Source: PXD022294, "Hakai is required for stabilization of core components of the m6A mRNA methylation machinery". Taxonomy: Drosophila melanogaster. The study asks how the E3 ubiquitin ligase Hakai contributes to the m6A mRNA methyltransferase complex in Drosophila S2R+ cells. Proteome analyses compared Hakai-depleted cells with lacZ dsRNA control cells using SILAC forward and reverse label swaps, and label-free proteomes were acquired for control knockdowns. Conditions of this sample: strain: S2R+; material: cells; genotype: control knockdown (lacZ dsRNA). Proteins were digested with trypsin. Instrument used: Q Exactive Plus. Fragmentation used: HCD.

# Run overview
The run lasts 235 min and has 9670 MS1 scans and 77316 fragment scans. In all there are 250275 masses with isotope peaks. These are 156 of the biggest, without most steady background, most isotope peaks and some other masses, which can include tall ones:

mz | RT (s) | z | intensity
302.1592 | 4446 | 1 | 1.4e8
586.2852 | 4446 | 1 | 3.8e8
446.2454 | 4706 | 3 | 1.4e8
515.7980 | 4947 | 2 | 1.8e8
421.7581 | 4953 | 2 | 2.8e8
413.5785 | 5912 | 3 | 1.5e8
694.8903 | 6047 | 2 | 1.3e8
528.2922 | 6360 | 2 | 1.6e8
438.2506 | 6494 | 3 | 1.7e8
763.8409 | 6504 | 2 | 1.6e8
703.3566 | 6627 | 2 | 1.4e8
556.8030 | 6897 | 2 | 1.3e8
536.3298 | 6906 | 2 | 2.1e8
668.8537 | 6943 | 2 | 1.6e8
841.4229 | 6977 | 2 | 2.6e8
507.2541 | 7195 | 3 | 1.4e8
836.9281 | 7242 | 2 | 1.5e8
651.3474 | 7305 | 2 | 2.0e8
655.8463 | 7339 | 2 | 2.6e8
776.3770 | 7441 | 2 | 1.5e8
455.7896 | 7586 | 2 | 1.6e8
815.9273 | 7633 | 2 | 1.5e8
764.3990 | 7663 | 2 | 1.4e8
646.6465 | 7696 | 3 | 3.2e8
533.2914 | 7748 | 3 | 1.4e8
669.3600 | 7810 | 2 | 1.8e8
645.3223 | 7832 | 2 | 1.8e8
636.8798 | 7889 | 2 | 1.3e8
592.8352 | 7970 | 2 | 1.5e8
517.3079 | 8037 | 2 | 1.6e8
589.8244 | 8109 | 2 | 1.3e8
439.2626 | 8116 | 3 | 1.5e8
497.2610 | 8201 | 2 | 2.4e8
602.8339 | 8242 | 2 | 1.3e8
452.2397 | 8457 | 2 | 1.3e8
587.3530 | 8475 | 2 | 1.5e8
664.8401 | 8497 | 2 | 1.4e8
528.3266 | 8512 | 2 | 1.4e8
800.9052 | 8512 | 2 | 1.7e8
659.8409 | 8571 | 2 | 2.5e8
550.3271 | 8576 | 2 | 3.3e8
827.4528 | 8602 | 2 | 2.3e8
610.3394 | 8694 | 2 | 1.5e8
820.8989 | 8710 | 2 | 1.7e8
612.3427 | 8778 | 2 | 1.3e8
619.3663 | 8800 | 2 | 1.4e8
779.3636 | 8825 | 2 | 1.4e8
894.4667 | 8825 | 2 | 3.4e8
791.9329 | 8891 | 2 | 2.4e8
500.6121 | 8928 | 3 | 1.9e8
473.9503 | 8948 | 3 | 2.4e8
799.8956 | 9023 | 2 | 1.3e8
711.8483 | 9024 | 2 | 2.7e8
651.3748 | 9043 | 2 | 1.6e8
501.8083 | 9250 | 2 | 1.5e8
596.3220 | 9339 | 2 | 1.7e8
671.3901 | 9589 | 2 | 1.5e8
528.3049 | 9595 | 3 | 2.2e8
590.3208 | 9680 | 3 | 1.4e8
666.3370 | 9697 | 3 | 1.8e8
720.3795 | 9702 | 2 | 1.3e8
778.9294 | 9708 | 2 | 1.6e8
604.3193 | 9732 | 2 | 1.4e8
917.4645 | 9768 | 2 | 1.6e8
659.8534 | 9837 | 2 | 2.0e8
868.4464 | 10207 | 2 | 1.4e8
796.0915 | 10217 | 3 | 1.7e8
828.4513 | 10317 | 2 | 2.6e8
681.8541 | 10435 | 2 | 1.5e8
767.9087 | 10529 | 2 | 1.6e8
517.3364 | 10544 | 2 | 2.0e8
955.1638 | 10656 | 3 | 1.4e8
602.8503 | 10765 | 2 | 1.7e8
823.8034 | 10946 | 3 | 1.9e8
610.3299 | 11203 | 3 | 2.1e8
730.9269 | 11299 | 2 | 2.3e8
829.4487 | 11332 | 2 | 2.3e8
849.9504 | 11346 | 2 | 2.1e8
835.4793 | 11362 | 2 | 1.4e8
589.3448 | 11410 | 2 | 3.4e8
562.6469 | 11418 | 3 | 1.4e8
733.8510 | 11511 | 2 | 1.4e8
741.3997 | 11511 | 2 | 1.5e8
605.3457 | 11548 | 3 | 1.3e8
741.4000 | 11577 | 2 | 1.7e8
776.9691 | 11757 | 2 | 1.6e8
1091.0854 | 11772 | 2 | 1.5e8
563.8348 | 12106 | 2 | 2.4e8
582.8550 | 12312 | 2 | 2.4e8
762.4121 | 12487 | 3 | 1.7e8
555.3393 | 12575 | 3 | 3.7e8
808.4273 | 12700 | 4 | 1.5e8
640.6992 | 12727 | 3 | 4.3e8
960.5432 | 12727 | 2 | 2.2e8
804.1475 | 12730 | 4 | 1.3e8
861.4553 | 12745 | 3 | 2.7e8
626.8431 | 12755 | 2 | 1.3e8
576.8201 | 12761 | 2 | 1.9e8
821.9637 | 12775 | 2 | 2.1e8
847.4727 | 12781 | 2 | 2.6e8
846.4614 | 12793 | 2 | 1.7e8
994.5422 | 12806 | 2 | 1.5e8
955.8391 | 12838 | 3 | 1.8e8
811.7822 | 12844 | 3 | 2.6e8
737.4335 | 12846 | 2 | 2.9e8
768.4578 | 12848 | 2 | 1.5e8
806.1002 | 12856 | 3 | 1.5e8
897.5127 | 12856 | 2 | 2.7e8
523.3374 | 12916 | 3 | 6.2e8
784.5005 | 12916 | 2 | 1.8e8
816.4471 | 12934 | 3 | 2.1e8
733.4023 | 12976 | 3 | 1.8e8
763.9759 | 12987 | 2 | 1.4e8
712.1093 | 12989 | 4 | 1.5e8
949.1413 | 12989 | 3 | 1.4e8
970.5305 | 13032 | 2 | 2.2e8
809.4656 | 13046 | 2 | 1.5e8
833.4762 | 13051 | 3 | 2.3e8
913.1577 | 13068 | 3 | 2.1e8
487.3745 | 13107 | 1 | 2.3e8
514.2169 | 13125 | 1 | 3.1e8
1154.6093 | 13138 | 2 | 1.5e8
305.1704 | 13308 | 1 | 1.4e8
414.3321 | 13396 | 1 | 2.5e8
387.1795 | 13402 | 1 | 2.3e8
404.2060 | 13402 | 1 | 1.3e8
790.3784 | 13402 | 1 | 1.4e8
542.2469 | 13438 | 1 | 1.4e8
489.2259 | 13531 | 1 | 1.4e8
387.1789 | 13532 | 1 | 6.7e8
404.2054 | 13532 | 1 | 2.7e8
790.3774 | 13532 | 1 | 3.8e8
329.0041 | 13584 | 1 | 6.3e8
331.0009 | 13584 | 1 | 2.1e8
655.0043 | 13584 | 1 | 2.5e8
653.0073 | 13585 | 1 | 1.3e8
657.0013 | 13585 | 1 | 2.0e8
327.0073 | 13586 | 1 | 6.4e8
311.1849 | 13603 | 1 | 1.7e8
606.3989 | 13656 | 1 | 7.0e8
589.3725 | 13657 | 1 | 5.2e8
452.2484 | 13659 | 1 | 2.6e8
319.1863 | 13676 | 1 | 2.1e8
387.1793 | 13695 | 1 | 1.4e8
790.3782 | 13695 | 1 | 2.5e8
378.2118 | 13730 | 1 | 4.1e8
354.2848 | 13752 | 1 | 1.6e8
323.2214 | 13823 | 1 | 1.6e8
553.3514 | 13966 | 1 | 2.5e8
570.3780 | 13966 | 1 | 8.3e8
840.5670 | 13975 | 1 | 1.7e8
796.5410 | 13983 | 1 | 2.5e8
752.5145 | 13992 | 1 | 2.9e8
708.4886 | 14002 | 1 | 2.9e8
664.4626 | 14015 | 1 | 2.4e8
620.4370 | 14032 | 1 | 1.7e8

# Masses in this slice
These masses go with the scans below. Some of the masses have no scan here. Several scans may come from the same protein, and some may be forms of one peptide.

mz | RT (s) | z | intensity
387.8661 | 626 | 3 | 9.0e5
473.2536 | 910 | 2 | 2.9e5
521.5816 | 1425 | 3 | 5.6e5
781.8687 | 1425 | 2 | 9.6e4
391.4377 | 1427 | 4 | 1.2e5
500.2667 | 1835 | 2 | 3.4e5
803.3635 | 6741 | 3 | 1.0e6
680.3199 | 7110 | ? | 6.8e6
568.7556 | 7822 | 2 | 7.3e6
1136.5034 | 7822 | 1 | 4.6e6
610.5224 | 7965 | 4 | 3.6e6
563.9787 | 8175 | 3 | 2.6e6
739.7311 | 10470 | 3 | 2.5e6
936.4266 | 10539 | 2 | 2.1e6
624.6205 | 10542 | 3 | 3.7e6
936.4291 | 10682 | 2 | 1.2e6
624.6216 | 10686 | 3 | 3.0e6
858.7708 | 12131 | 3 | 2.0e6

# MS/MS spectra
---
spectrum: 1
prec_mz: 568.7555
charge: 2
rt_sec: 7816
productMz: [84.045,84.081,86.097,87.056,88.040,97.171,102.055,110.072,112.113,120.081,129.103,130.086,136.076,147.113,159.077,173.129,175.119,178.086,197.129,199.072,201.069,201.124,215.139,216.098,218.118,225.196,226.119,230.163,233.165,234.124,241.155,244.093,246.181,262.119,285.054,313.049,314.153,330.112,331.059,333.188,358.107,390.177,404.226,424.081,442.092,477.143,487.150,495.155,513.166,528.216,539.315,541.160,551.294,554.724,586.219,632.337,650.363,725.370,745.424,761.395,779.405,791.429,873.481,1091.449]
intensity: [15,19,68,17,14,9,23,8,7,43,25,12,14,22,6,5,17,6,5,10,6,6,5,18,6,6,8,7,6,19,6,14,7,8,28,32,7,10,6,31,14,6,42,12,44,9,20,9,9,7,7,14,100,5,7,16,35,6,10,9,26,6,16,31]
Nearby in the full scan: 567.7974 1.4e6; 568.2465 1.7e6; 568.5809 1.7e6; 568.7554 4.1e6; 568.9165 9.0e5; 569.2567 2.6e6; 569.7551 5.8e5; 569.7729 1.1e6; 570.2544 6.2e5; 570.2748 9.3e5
Explained peaks: 84.045 is immonium E-H2O, 102.055 is immonium E, 120.081 is immonium F, 175.119 is y1, 201.069 is a1, 330.112 is a2, 333.188 is y3, 358.107 is b2, 404.226 is y4, 487.150 is b3, 551.294 is y5, 586.219 is b4, 650.363 is y6, 761.395 is y7-H2O, 779.405 is y7
Matches: {"C[Nethylmaleimide]EEVFAGTR": "almost certain, 99%"}

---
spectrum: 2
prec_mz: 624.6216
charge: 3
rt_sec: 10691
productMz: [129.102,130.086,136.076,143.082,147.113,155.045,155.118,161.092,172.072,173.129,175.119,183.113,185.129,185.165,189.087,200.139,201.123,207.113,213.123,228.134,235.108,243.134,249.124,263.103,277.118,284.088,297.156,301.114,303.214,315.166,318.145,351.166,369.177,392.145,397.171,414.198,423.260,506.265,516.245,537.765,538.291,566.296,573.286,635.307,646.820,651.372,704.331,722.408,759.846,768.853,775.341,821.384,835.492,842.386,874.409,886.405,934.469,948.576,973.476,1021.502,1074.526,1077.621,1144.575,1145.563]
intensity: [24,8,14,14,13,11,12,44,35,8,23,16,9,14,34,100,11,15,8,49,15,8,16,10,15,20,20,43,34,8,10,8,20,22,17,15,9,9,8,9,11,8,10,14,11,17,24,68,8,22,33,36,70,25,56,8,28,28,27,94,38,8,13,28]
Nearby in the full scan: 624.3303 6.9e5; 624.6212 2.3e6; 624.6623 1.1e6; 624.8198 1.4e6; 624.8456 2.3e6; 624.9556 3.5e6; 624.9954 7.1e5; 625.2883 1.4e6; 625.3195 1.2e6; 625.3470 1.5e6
Explained peaks: 161.092 is a2, 175.119 is y1, 189.087 is b2, 303.214 is y2, 318.145 is b3-H2O, 392.145 is internal-FED, 537.765 is y8²⁺, 573.286 is y9²⁺, 646.820 is y10²⁺, 704.331 is y11²⁺, 759.846 is y12-H2O²⁺, 768.853 is y12²⁺, 775.341 is y5, 842.386 is y13²⁺, 874.409 is y6, 973.476 is y7, 1074.526 is y8, 1145.563 is y9
Matches: {"TSFEDFATVVC[Nethylmaleimide]EDKR": "almost certain, 99%"}
Apparently also in the isolation window: NLSLWEEMVK [z=2] - 147.113 is y1, 228.134 is b2, 315.166 is b3, 506.265 is y4, 635.307 is y5, 821.384 is y6, 934.469 is y7, 1021.502 is y8

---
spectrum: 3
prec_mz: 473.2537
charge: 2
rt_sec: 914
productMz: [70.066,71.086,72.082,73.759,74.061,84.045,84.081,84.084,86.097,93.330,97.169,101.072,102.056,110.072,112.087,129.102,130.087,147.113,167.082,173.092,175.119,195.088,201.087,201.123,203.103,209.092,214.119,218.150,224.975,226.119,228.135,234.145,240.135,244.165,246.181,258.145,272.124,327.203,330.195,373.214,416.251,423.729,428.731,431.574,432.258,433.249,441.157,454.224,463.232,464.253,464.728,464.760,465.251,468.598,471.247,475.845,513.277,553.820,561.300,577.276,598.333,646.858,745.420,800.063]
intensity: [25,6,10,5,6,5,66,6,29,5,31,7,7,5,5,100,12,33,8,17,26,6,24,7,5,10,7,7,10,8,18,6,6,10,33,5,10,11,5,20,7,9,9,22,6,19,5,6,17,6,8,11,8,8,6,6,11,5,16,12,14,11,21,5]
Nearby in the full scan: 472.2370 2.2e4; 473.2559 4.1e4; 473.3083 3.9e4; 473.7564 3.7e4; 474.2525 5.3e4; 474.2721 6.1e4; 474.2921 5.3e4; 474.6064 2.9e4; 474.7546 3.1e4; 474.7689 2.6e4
Explained peaks: 84.045 is immonium E-H2O, 84.081 is immonium K-NH3, 86.097 is immonium L/I, 102.056 is immonium E, 112.087 is immonium R-NH3, 173.092 is a2, 175.119 is y1, 201.087 is b2, 272.124 is b3, 373.214 is y6²⁺, 428.731 is y7-H2O²⁺, 432.258 is y3, 464.253 is prec-H2O²⁺, 561.300 is y4, 745.420 is y6
Matches: {"AEAIEKER": "about even, 55%"}

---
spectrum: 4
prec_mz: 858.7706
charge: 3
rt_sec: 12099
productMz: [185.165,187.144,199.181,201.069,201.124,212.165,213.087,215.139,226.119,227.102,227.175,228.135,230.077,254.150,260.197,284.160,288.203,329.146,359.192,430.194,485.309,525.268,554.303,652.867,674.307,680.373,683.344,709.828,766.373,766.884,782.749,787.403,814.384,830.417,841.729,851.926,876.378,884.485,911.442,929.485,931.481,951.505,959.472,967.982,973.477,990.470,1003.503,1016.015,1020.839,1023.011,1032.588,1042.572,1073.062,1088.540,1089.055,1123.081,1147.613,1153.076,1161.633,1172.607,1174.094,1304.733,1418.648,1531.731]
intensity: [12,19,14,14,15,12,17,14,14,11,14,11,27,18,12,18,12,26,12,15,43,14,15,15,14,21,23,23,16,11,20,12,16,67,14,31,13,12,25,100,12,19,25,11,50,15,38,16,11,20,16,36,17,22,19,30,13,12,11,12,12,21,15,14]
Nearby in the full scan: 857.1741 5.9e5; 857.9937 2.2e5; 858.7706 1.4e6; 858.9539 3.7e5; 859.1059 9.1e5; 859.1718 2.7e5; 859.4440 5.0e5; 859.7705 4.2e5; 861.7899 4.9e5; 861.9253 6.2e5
Explained peaks: 187.144 is internal-TL-CO, 199.181 is internal-LL-CO, 201.124 is internal-VT, 215.139 is internal-TL, 227.175 is internal-LL, 230.077 is b2, 288.203 is y2, 329.146 is b3, 430.194 is b4, 525.268 is b5-H2O, 554.303 is y4, 674.307 is b12²⁺, 683.344 is y5, 709.828 is b13²⁺, 766.373 is b14²⁺, 830.417 is y6, 911.442 is b9-CH4SO, 929.485 is y7, 959.472 is y16²⁺, 1016.015 is y17²⁺, 1042.572 is y8, 1123.081 is y19²⁺, 1172.607 is y20²⁺, 1418.648 is b13, 1531.731 is b14
Matches: {"NDVTLLGM[Oxidation]DKEDALIVFEEHIR selected as M+1": "almost certain, 99%"}

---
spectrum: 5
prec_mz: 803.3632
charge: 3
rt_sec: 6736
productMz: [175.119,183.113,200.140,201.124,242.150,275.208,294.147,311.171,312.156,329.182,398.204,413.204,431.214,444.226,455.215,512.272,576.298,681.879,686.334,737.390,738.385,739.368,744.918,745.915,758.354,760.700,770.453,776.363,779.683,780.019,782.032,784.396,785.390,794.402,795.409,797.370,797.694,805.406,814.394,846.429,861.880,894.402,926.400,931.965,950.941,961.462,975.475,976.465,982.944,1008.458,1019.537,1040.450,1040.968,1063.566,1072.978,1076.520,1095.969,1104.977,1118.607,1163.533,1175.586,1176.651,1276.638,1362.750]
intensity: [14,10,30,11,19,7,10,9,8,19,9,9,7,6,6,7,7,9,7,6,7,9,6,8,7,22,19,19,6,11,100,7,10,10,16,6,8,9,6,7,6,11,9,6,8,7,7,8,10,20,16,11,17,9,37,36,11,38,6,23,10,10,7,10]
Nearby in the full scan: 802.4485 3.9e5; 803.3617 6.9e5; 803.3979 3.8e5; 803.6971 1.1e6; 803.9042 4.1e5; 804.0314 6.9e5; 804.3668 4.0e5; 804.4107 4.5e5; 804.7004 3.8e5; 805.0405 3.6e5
Explained peaks: 183.113 is b2-NH3, 200.140 is b2, 294.147 is y2, 311.171 is b3-H2O, 312.156 is b3-NH3, 329.182 is b3, 686.334 is b6, 779.683 is y19³⁺, 780.019 is y19³⁺ isotope, 782.032 is prec-CH4SO³⁺, 797.694 is prec-NH3³⁺, 814.394 is b7, 861.880 is y14²⁺, 894.402 is y15-CH4SO²⁺, 926.400 is y15²⁺, 950.941 is y16-CH4SO²⁺, 961.462 is b8, 982.944 is y16²⁺, 1008.458 is y17-CH4SO²⁺, 1040.450 is y17²⁺, 1072.978 is y18-CH4SO²⁺, 1095.969 is y18-H2O²⁺, 1104.977 is y18²⁺
Matches: {"AKEDLEQFLMSSDKM[Dioxidation]NSQM[Oxidation]K": "less likely, 25%", "AKEDLEQFLM[Oxidation]SSDKMNSQM[Dioxidation]K": "less likely, 5%", "AKEDLEQFLM[Oxidation]SSDKM[Dioxidation]NSQMK": "less likely, 5%"}
Localization is not certain.

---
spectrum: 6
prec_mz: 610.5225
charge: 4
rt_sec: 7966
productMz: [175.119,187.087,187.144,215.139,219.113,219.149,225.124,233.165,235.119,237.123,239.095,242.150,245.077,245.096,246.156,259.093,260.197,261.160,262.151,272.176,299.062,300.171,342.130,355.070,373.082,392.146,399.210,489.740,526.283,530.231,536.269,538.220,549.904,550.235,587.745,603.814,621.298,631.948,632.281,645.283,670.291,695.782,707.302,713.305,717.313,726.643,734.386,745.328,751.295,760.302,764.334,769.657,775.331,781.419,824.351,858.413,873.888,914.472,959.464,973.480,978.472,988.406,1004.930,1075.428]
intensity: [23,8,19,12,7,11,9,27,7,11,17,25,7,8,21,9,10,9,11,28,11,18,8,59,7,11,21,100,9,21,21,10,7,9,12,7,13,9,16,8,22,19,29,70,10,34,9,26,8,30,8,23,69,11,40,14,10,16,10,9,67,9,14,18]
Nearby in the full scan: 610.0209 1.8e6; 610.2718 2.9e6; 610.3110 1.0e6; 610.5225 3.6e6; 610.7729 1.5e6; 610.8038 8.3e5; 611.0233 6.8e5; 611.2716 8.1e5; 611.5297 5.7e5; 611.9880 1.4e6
Explained peaks: 175.119 is y1, 262.151 is y2, 272.176 is a2, 300.171 is b2, 392.146 is internal-EDF, 399.210 is y3, 530.231 is y8²⁺, 536.269 is y4, 549.904 is y13³⁺, 550.235 is y13³⁺ isotope, 587.745 is y9²⁺, 631.948 is y15³⁺, 632.281 is y15³⁺ isotope, 670.291 is y16³⁺, 695.782 is y11²⁺, 713.305 is y17³⁺, 751.295 is y12-H2O²⁺, 760.302 is y12²⁺, 775.331 is y18³⁺, 824.351 is y13²⁺, 873.888 is y14²⁺, 1004.930 is y16²⁺
Matches: {"IWEDFVKESEDAC[Nethylmaleimide]SHHHSR selected as M+2": "almost certain, 99%"}

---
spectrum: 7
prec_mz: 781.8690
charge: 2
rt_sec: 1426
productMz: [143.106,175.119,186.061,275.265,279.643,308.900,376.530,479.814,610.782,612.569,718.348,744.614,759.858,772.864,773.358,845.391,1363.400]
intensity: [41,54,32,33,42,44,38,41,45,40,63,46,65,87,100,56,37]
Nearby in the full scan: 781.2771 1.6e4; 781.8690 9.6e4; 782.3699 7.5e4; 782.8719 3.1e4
Explained peaks: 175.119 is y1, 718.348 is y5, 772.864 is prec-H2O²⁺, 773.358 is prec-NH3²⁺, 845.391 is b7
Matches: {"TLEKEEDEERER": "about even, 60%"}

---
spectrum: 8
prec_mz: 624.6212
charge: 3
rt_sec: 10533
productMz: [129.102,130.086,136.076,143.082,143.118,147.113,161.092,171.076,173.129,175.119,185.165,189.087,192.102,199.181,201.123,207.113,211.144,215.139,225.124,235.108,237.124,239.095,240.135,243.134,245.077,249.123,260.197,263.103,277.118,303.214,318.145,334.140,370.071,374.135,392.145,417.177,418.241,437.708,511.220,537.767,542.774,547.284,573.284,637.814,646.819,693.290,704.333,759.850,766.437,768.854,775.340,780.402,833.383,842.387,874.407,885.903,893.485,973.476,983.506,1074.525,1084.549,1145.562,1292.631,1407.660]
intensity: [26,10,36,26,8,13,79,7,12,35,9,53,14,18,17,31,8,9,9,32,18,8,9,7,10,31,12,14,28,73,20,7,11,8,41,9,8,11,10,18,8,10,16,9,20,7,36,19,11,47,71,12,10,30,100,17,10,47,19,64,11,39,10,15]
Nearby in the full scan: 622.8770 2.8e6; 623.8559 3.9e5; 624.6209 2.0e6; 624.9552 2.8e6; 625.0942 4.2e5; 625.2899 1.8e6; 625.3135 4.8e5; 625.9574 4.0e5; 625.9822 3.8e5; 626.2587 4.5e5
Same precursor as scan 2, but 3 min earlier. Recurring here: that scan's y8, y8²⁺, y9, y9²⁺, y10²⁺, y11²⁺, y12²⁺ and y13²⁺.
Explained peaks: 161.092 is a2, 171.076 is b2-H2O, 173.129 is internal-TV-CO, 175.119 is y1, 189.087 is b2, 201.123 is internal-TV, 207.113 is internal-SF-CO, 235.108 is internal-SF, 245.077 is internal-ED, 249.123 is internal-FE-CO, 263.103 is internal-DF, 277.118 is internal-FE, 303.214 is y2, 318.145 is b3-H2O, 334.140 is internal-DFA, 374.135 is internal-FED-H2O, 392.145 is internal-FED, 418.241 is y3, 437.708 is y6²⁺, 537.767 is y8²⁺, 547.284 is y4, 573.284 is y9²⁺, 637.814 is y10-H2O²⁺, 646.819 is y10²⁺, 704.333 is y11²⁺, 759.850 is y12-H2O²⁺, 768.854 is y12²⁺, 775.340 is y5, 833.383 is y13-H2O²⁺, 842.387 is y13²⁺, 874.407 is y6, 885.903 is y14²⁺, 973.476 is y7, 1074.525 is y8, 1145.562 is y9, 1292.631 is y10, 1407.660 is y11
Matches: {"TSFEDFATVVC[Nethylmaleimide]EDKR": "almost certain, 99%"}

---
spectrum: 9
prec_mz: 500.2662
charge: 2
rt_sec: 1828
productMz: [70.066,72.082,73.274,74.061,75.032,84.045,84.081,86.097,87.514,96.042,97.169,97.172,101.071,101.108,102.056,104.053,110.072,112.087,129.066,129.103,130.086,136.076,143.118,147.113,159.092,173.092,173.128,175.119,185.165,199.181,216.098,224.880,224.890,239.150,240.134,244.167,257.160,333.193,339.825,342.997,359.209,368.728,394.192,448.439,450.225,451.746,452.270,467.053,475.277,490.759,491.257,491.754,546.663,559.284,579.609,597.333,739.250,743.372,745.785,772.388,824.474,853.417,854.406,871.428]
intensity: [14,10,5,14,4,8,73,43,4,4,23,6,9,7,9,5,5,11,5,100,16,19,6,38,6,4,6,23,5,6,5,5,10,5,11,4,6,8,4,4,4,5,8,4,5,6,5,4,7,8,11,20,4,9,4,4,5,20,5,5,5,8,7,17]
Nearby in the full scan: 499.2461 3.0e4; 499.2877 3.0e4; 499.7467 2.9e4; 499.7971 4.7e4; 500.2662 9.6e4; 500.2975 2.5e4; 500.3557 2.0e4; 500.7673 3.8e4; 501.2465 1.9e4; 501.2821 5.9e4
Explained peaks: 74.061 is immonium T, 84.045 is immonium Q-NH3, 84.081 is immonium K-NH3, 101.071 is immonium Q, 101.108 is a1, 129.103 is y1-H2O, 130.086 is y1-NH3, 136.076 is immonium Y, 147.113 is y1, 239.150 is b2-H2O, 240.134 is b2-NH3, 257.160 is b2, 491.257 is prec-H2O²⁺, 491.754 is prec-NH3²⁺, 743.372 is y6, 853.417 is b7, 854.406 is y7-NH3, 871.428 is y7
Matches: {"KQTFNAYK": "highly likely, 90%"}

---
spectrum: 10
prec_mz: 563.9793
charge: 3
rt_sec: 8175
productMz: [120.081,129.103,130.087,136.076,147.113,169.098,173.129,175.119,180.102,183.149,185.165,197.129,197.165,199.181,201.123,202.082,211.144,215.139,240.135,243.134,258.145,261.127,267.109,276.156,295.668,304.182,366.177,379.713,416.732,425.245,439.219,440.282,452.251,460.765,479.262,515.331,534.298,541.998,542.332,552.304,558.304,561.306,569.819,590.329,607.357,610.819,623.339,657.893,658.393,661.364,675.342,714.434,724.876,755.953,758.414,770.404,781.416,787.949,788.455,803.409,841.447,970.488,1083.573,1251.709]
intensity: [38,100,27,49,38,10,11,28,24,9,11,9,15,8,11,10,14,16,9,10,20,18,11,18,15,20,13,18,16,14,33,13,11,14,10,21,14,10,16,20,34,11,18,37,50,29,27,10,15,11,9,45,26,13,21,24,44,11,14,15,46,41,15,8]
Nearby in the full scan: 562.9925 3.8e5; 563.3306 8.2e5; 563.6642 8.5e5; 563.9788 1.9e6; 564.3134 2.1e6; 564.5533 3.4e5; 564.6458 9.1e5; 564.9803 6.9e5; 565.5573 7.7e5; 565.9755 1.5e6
Explained peaks: 120.081 is immonium F, 129.103 is y1-H2O, 130.087 is y1-NH3, 136.076 is immonium Y, 147.113 is y1, 215.139 is internal-LE-CO, 243.134 is internal-LE, 258.145 is y2-H2O, 267.109 is internal-EH, 276.156 is y2, 295.668 is b5-NH3²⁺, 304.182 is b5²⁺, 366.177 is internal-VEH, 416.732 is b7-NH3²⁺, 425.245 is b7²⁺, 439.219 is y3, 452.251 is b8-NH3²⁺, 460.765 is b8²⁺, 479.262 is internal-LVEH, 534.298 is b9²⁺, 552.304 is y4, 558.304 is prec-NH3³⁺, 561.306 is b10-NH3²⁺, 569.819 is b10²⁺, 590.329 is b5-NH3, 607.357 is b5, 610.819 is y10²⁺, 623.339 is y5, 675.342 is y11²⁺, 724.876 is y12²⁺, 770.404 is y6, 781.416 is y13²⁺, 841.447 is y7, 970.488 is y8, 1083.573 is y9, 1251.709 is b11
Matches: {"KLVEHLEAFALYEK": "almost certain, 99%"}

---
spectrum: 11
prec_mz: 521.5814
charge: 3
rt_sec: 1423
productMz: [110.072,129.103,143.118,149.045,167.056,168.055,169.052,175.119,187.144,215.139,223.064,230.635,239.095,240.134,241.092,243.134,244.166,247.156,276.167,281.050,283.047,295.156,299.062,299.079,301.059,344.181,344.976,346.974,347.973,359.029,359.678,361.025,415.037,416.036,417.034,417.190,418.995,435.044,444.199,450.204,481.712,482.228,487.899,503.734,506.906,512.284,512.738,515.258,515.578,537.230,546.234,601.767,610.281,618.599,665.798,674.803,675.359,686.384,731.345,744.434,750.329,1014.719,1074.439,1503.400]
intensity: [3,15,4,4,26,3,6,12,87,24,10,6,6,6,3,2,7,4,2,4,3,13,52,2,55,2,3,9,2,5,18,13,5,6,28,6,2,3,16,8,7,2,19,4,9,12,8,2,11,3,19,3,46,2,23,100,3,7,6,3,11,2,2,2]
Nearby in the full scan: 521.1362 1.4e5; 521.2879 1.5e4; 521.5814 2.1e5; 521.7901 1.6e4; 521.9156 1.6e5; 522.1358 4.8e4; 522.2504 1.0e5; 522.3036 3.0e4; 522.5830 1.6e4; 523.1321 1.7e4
Explained peaks: 175.119 is y1, 187.144 is a2, 215.139 is b2, 230.635 is y3²⁺, 243.134 is internal-LE, 295.156 is y4²⁺, 344.181 is b3, 359.678 is y5²⁺, 417.190 is y6²⁺, 450.204 is y10³⁺, 481.712 is y7²⁺, 487.899 is y11³⁺, 515.578 is prec-H2O³⁺, 537.230 is y8-H2O²⁺, 546.234 is y8²⁺, 601.767 is y9-NH3²⁺, 610.281 is y9²⁺, 665.798 is y10-H2O²⁺, 674.803 is y10²⁺, 731.345 is y11²⁺, 1074.439 is y8-NH3
Matches: {"TLEKEEDEERER": "almost certain, 99%"}

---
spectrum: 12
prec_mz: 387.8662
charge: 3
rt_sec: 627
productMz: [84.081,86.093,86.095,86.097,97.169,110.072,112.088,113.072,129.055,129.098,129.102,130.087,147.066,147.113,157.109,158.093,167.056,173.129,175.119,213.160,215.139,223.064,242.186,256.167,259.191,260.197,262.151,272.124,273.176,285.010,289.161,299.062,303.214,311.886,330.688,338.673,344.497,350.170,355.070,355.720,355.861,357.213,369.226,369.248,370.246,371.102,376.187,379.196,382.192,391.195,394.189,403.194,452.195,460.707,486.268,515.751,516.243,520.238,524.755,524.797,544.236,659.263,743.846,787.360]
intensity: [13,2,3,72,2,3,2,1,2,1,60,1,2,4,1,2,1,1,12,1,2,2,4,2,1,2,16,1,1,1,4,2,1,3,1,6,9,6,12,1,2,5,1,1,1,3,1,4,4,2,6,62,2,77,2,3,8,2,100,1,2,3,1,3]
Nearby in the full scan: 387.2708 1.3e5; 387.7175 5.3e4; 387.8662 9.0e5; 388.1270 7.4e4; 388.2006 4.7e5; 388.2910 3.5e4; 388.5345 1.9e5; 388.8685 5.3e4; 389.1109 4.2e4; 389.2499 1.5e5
Explained peaks: 84.081 is immonium K-NH3, 86.097 is immonium L/I, 112.088 is immonium R-NH3, 157.109 is y1-H2O, 158.093 is y1-NH3, 175.119 is y1, 242.186 is b2, 262.151 is y2, 338.673 is y5²⁺, 350.170 is y8³⁺, 357.213 is b3, 382.192 is prec-NH3³⁺, 391.195 is y3, 394.189 is y6-H2O²⁺, 403.194 is y6²⁺, 452.195 is y7-NH3²⁺, 460.707 is y7²⁺, 515.751 is y8-H2O²⁺, 516.243 is y8-NH3²⁺, 520.238 is y4, 524.755 is y8²⁺, 544.236 is internal-EREE
Matches: {"IKDEREESR": "almost certain, 99%"}

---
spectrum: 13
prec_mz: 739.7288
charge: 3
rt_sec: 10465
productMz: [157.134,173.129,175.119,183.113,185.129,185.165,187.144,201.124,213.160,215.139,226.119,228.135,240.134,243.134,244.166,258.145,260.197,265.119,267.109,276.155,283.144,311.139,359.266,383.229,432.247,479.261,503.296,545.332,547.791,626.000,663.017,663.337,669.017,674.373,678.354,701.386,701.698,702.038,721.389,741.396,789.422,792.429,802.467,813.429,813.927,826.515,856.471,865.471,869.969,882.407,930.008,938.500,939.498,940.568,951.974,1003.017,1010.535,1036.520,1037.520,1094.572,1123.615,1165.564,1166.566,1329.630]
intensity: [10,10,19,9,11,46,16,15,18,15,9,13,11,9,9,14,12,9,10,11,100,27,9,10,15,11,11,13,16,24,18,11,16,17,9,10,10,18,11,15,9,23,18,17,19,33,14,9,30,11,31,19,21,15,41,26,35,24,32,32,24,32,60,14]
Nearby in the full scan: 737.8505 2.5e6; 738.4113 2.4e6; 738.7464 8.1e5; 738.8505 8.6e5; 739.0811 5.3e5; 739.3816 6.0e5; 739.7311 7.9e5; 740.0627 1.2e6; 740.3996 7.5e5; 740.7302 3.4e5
Explained peaks: 185.165 is a2, 213.160 is b2, 240.134 is b4²⁺, 258.145 is y2-H2O, 276.155 is y2, 432.247 is y4, 479.261 is b4, 545.332 is y5, 547.791 is y9²⁺, 626.000 is y16³⁺, 669.017 is y17³⁺, 674.373 is y6, 702.038 is y18³⁺, 721.389 is b6, 792.429 is b7, 802.467 is y7, 813.429 is y14²⁺, 813.927 is y14²⁺ isotope, 869.969 is y15²⁺, 938.500 is y16²⁺, 939.498 is b8, 1003.017 is y17²⁺, 1010.535 is b9, 1094.572 is y9, 1123.615 is b10
Matches: {"LVEHLEAFALYEKEIGVEK": "almost certain, 99%"}

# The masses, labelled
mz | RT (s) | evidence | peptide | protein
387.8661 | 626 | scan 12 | IKDEREESR | Prp40
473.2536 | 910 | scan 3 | AEAIEKER (uncertain) | Prp40, if the peptide is right
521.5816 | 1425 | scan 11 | TLEKEEDEERER | Prp40
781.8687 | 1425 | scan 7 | TLEKEEDEERER (uncertain) | Prp40, if the peptide is right
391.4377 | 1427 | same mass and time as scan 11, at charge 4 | TLEKEEDEERER | Prp40
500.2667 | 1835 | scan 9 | KQTFNAYK | Prp40
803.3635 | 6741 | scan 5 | AKEDLEQFLMSSDKM[Dioxidation]NSQM[Oxidation]K (only a guess) | Prp40, if the peptide is right
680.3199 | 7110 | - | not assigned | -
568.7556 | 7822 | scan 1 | C[Nethylmaleimide]EEVFAGTR | Prp40
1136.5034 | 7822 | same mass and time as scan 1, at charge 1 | C[Nethylmaleimide]EEVFAGTR | Prp40
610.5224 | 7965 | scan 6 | IWEDFVKESEDAC[Nethylmaleimide]SHHHSR selected as M+2 | Prp40
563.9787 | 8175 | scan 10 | KLVEHLEAFALYEK | Prp40
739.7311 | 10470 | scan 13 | LVEHLEAFALYEKEIGVEK | Prp40
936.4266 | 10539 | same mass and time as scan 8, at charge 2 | TSFEDFATVVC[Nethylmaleimide]EDKR | Prp40
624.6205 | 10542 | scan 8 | TSFEDFATVVC[Nethylmaleimide]EDKR | Prp40
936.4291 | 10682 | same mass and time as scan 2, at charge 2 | TSFEDFATVVC[Nethylmaleimide]EDKR | Prp40
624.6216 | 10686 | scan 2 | TSFEDFATVVC[Nethylmaleimide]EDKR | Prp40
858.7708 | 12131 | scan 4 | NDVTLLGM[Oxidation]DKEDALIVFEEHIR selected as M+1 | Prp40

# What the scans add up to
- Scans 1, 2, 4, 6, 8, 9, 10, 11, 12 and 13: 9 peptides of LD24714p (Prp40, Q9VQK5). These scans cover residues 274-281, 285-293, 322-330, 401-434, 530-544 and 606-644 of its 806 residues. Scans 3, 5 and 7 may belong here too.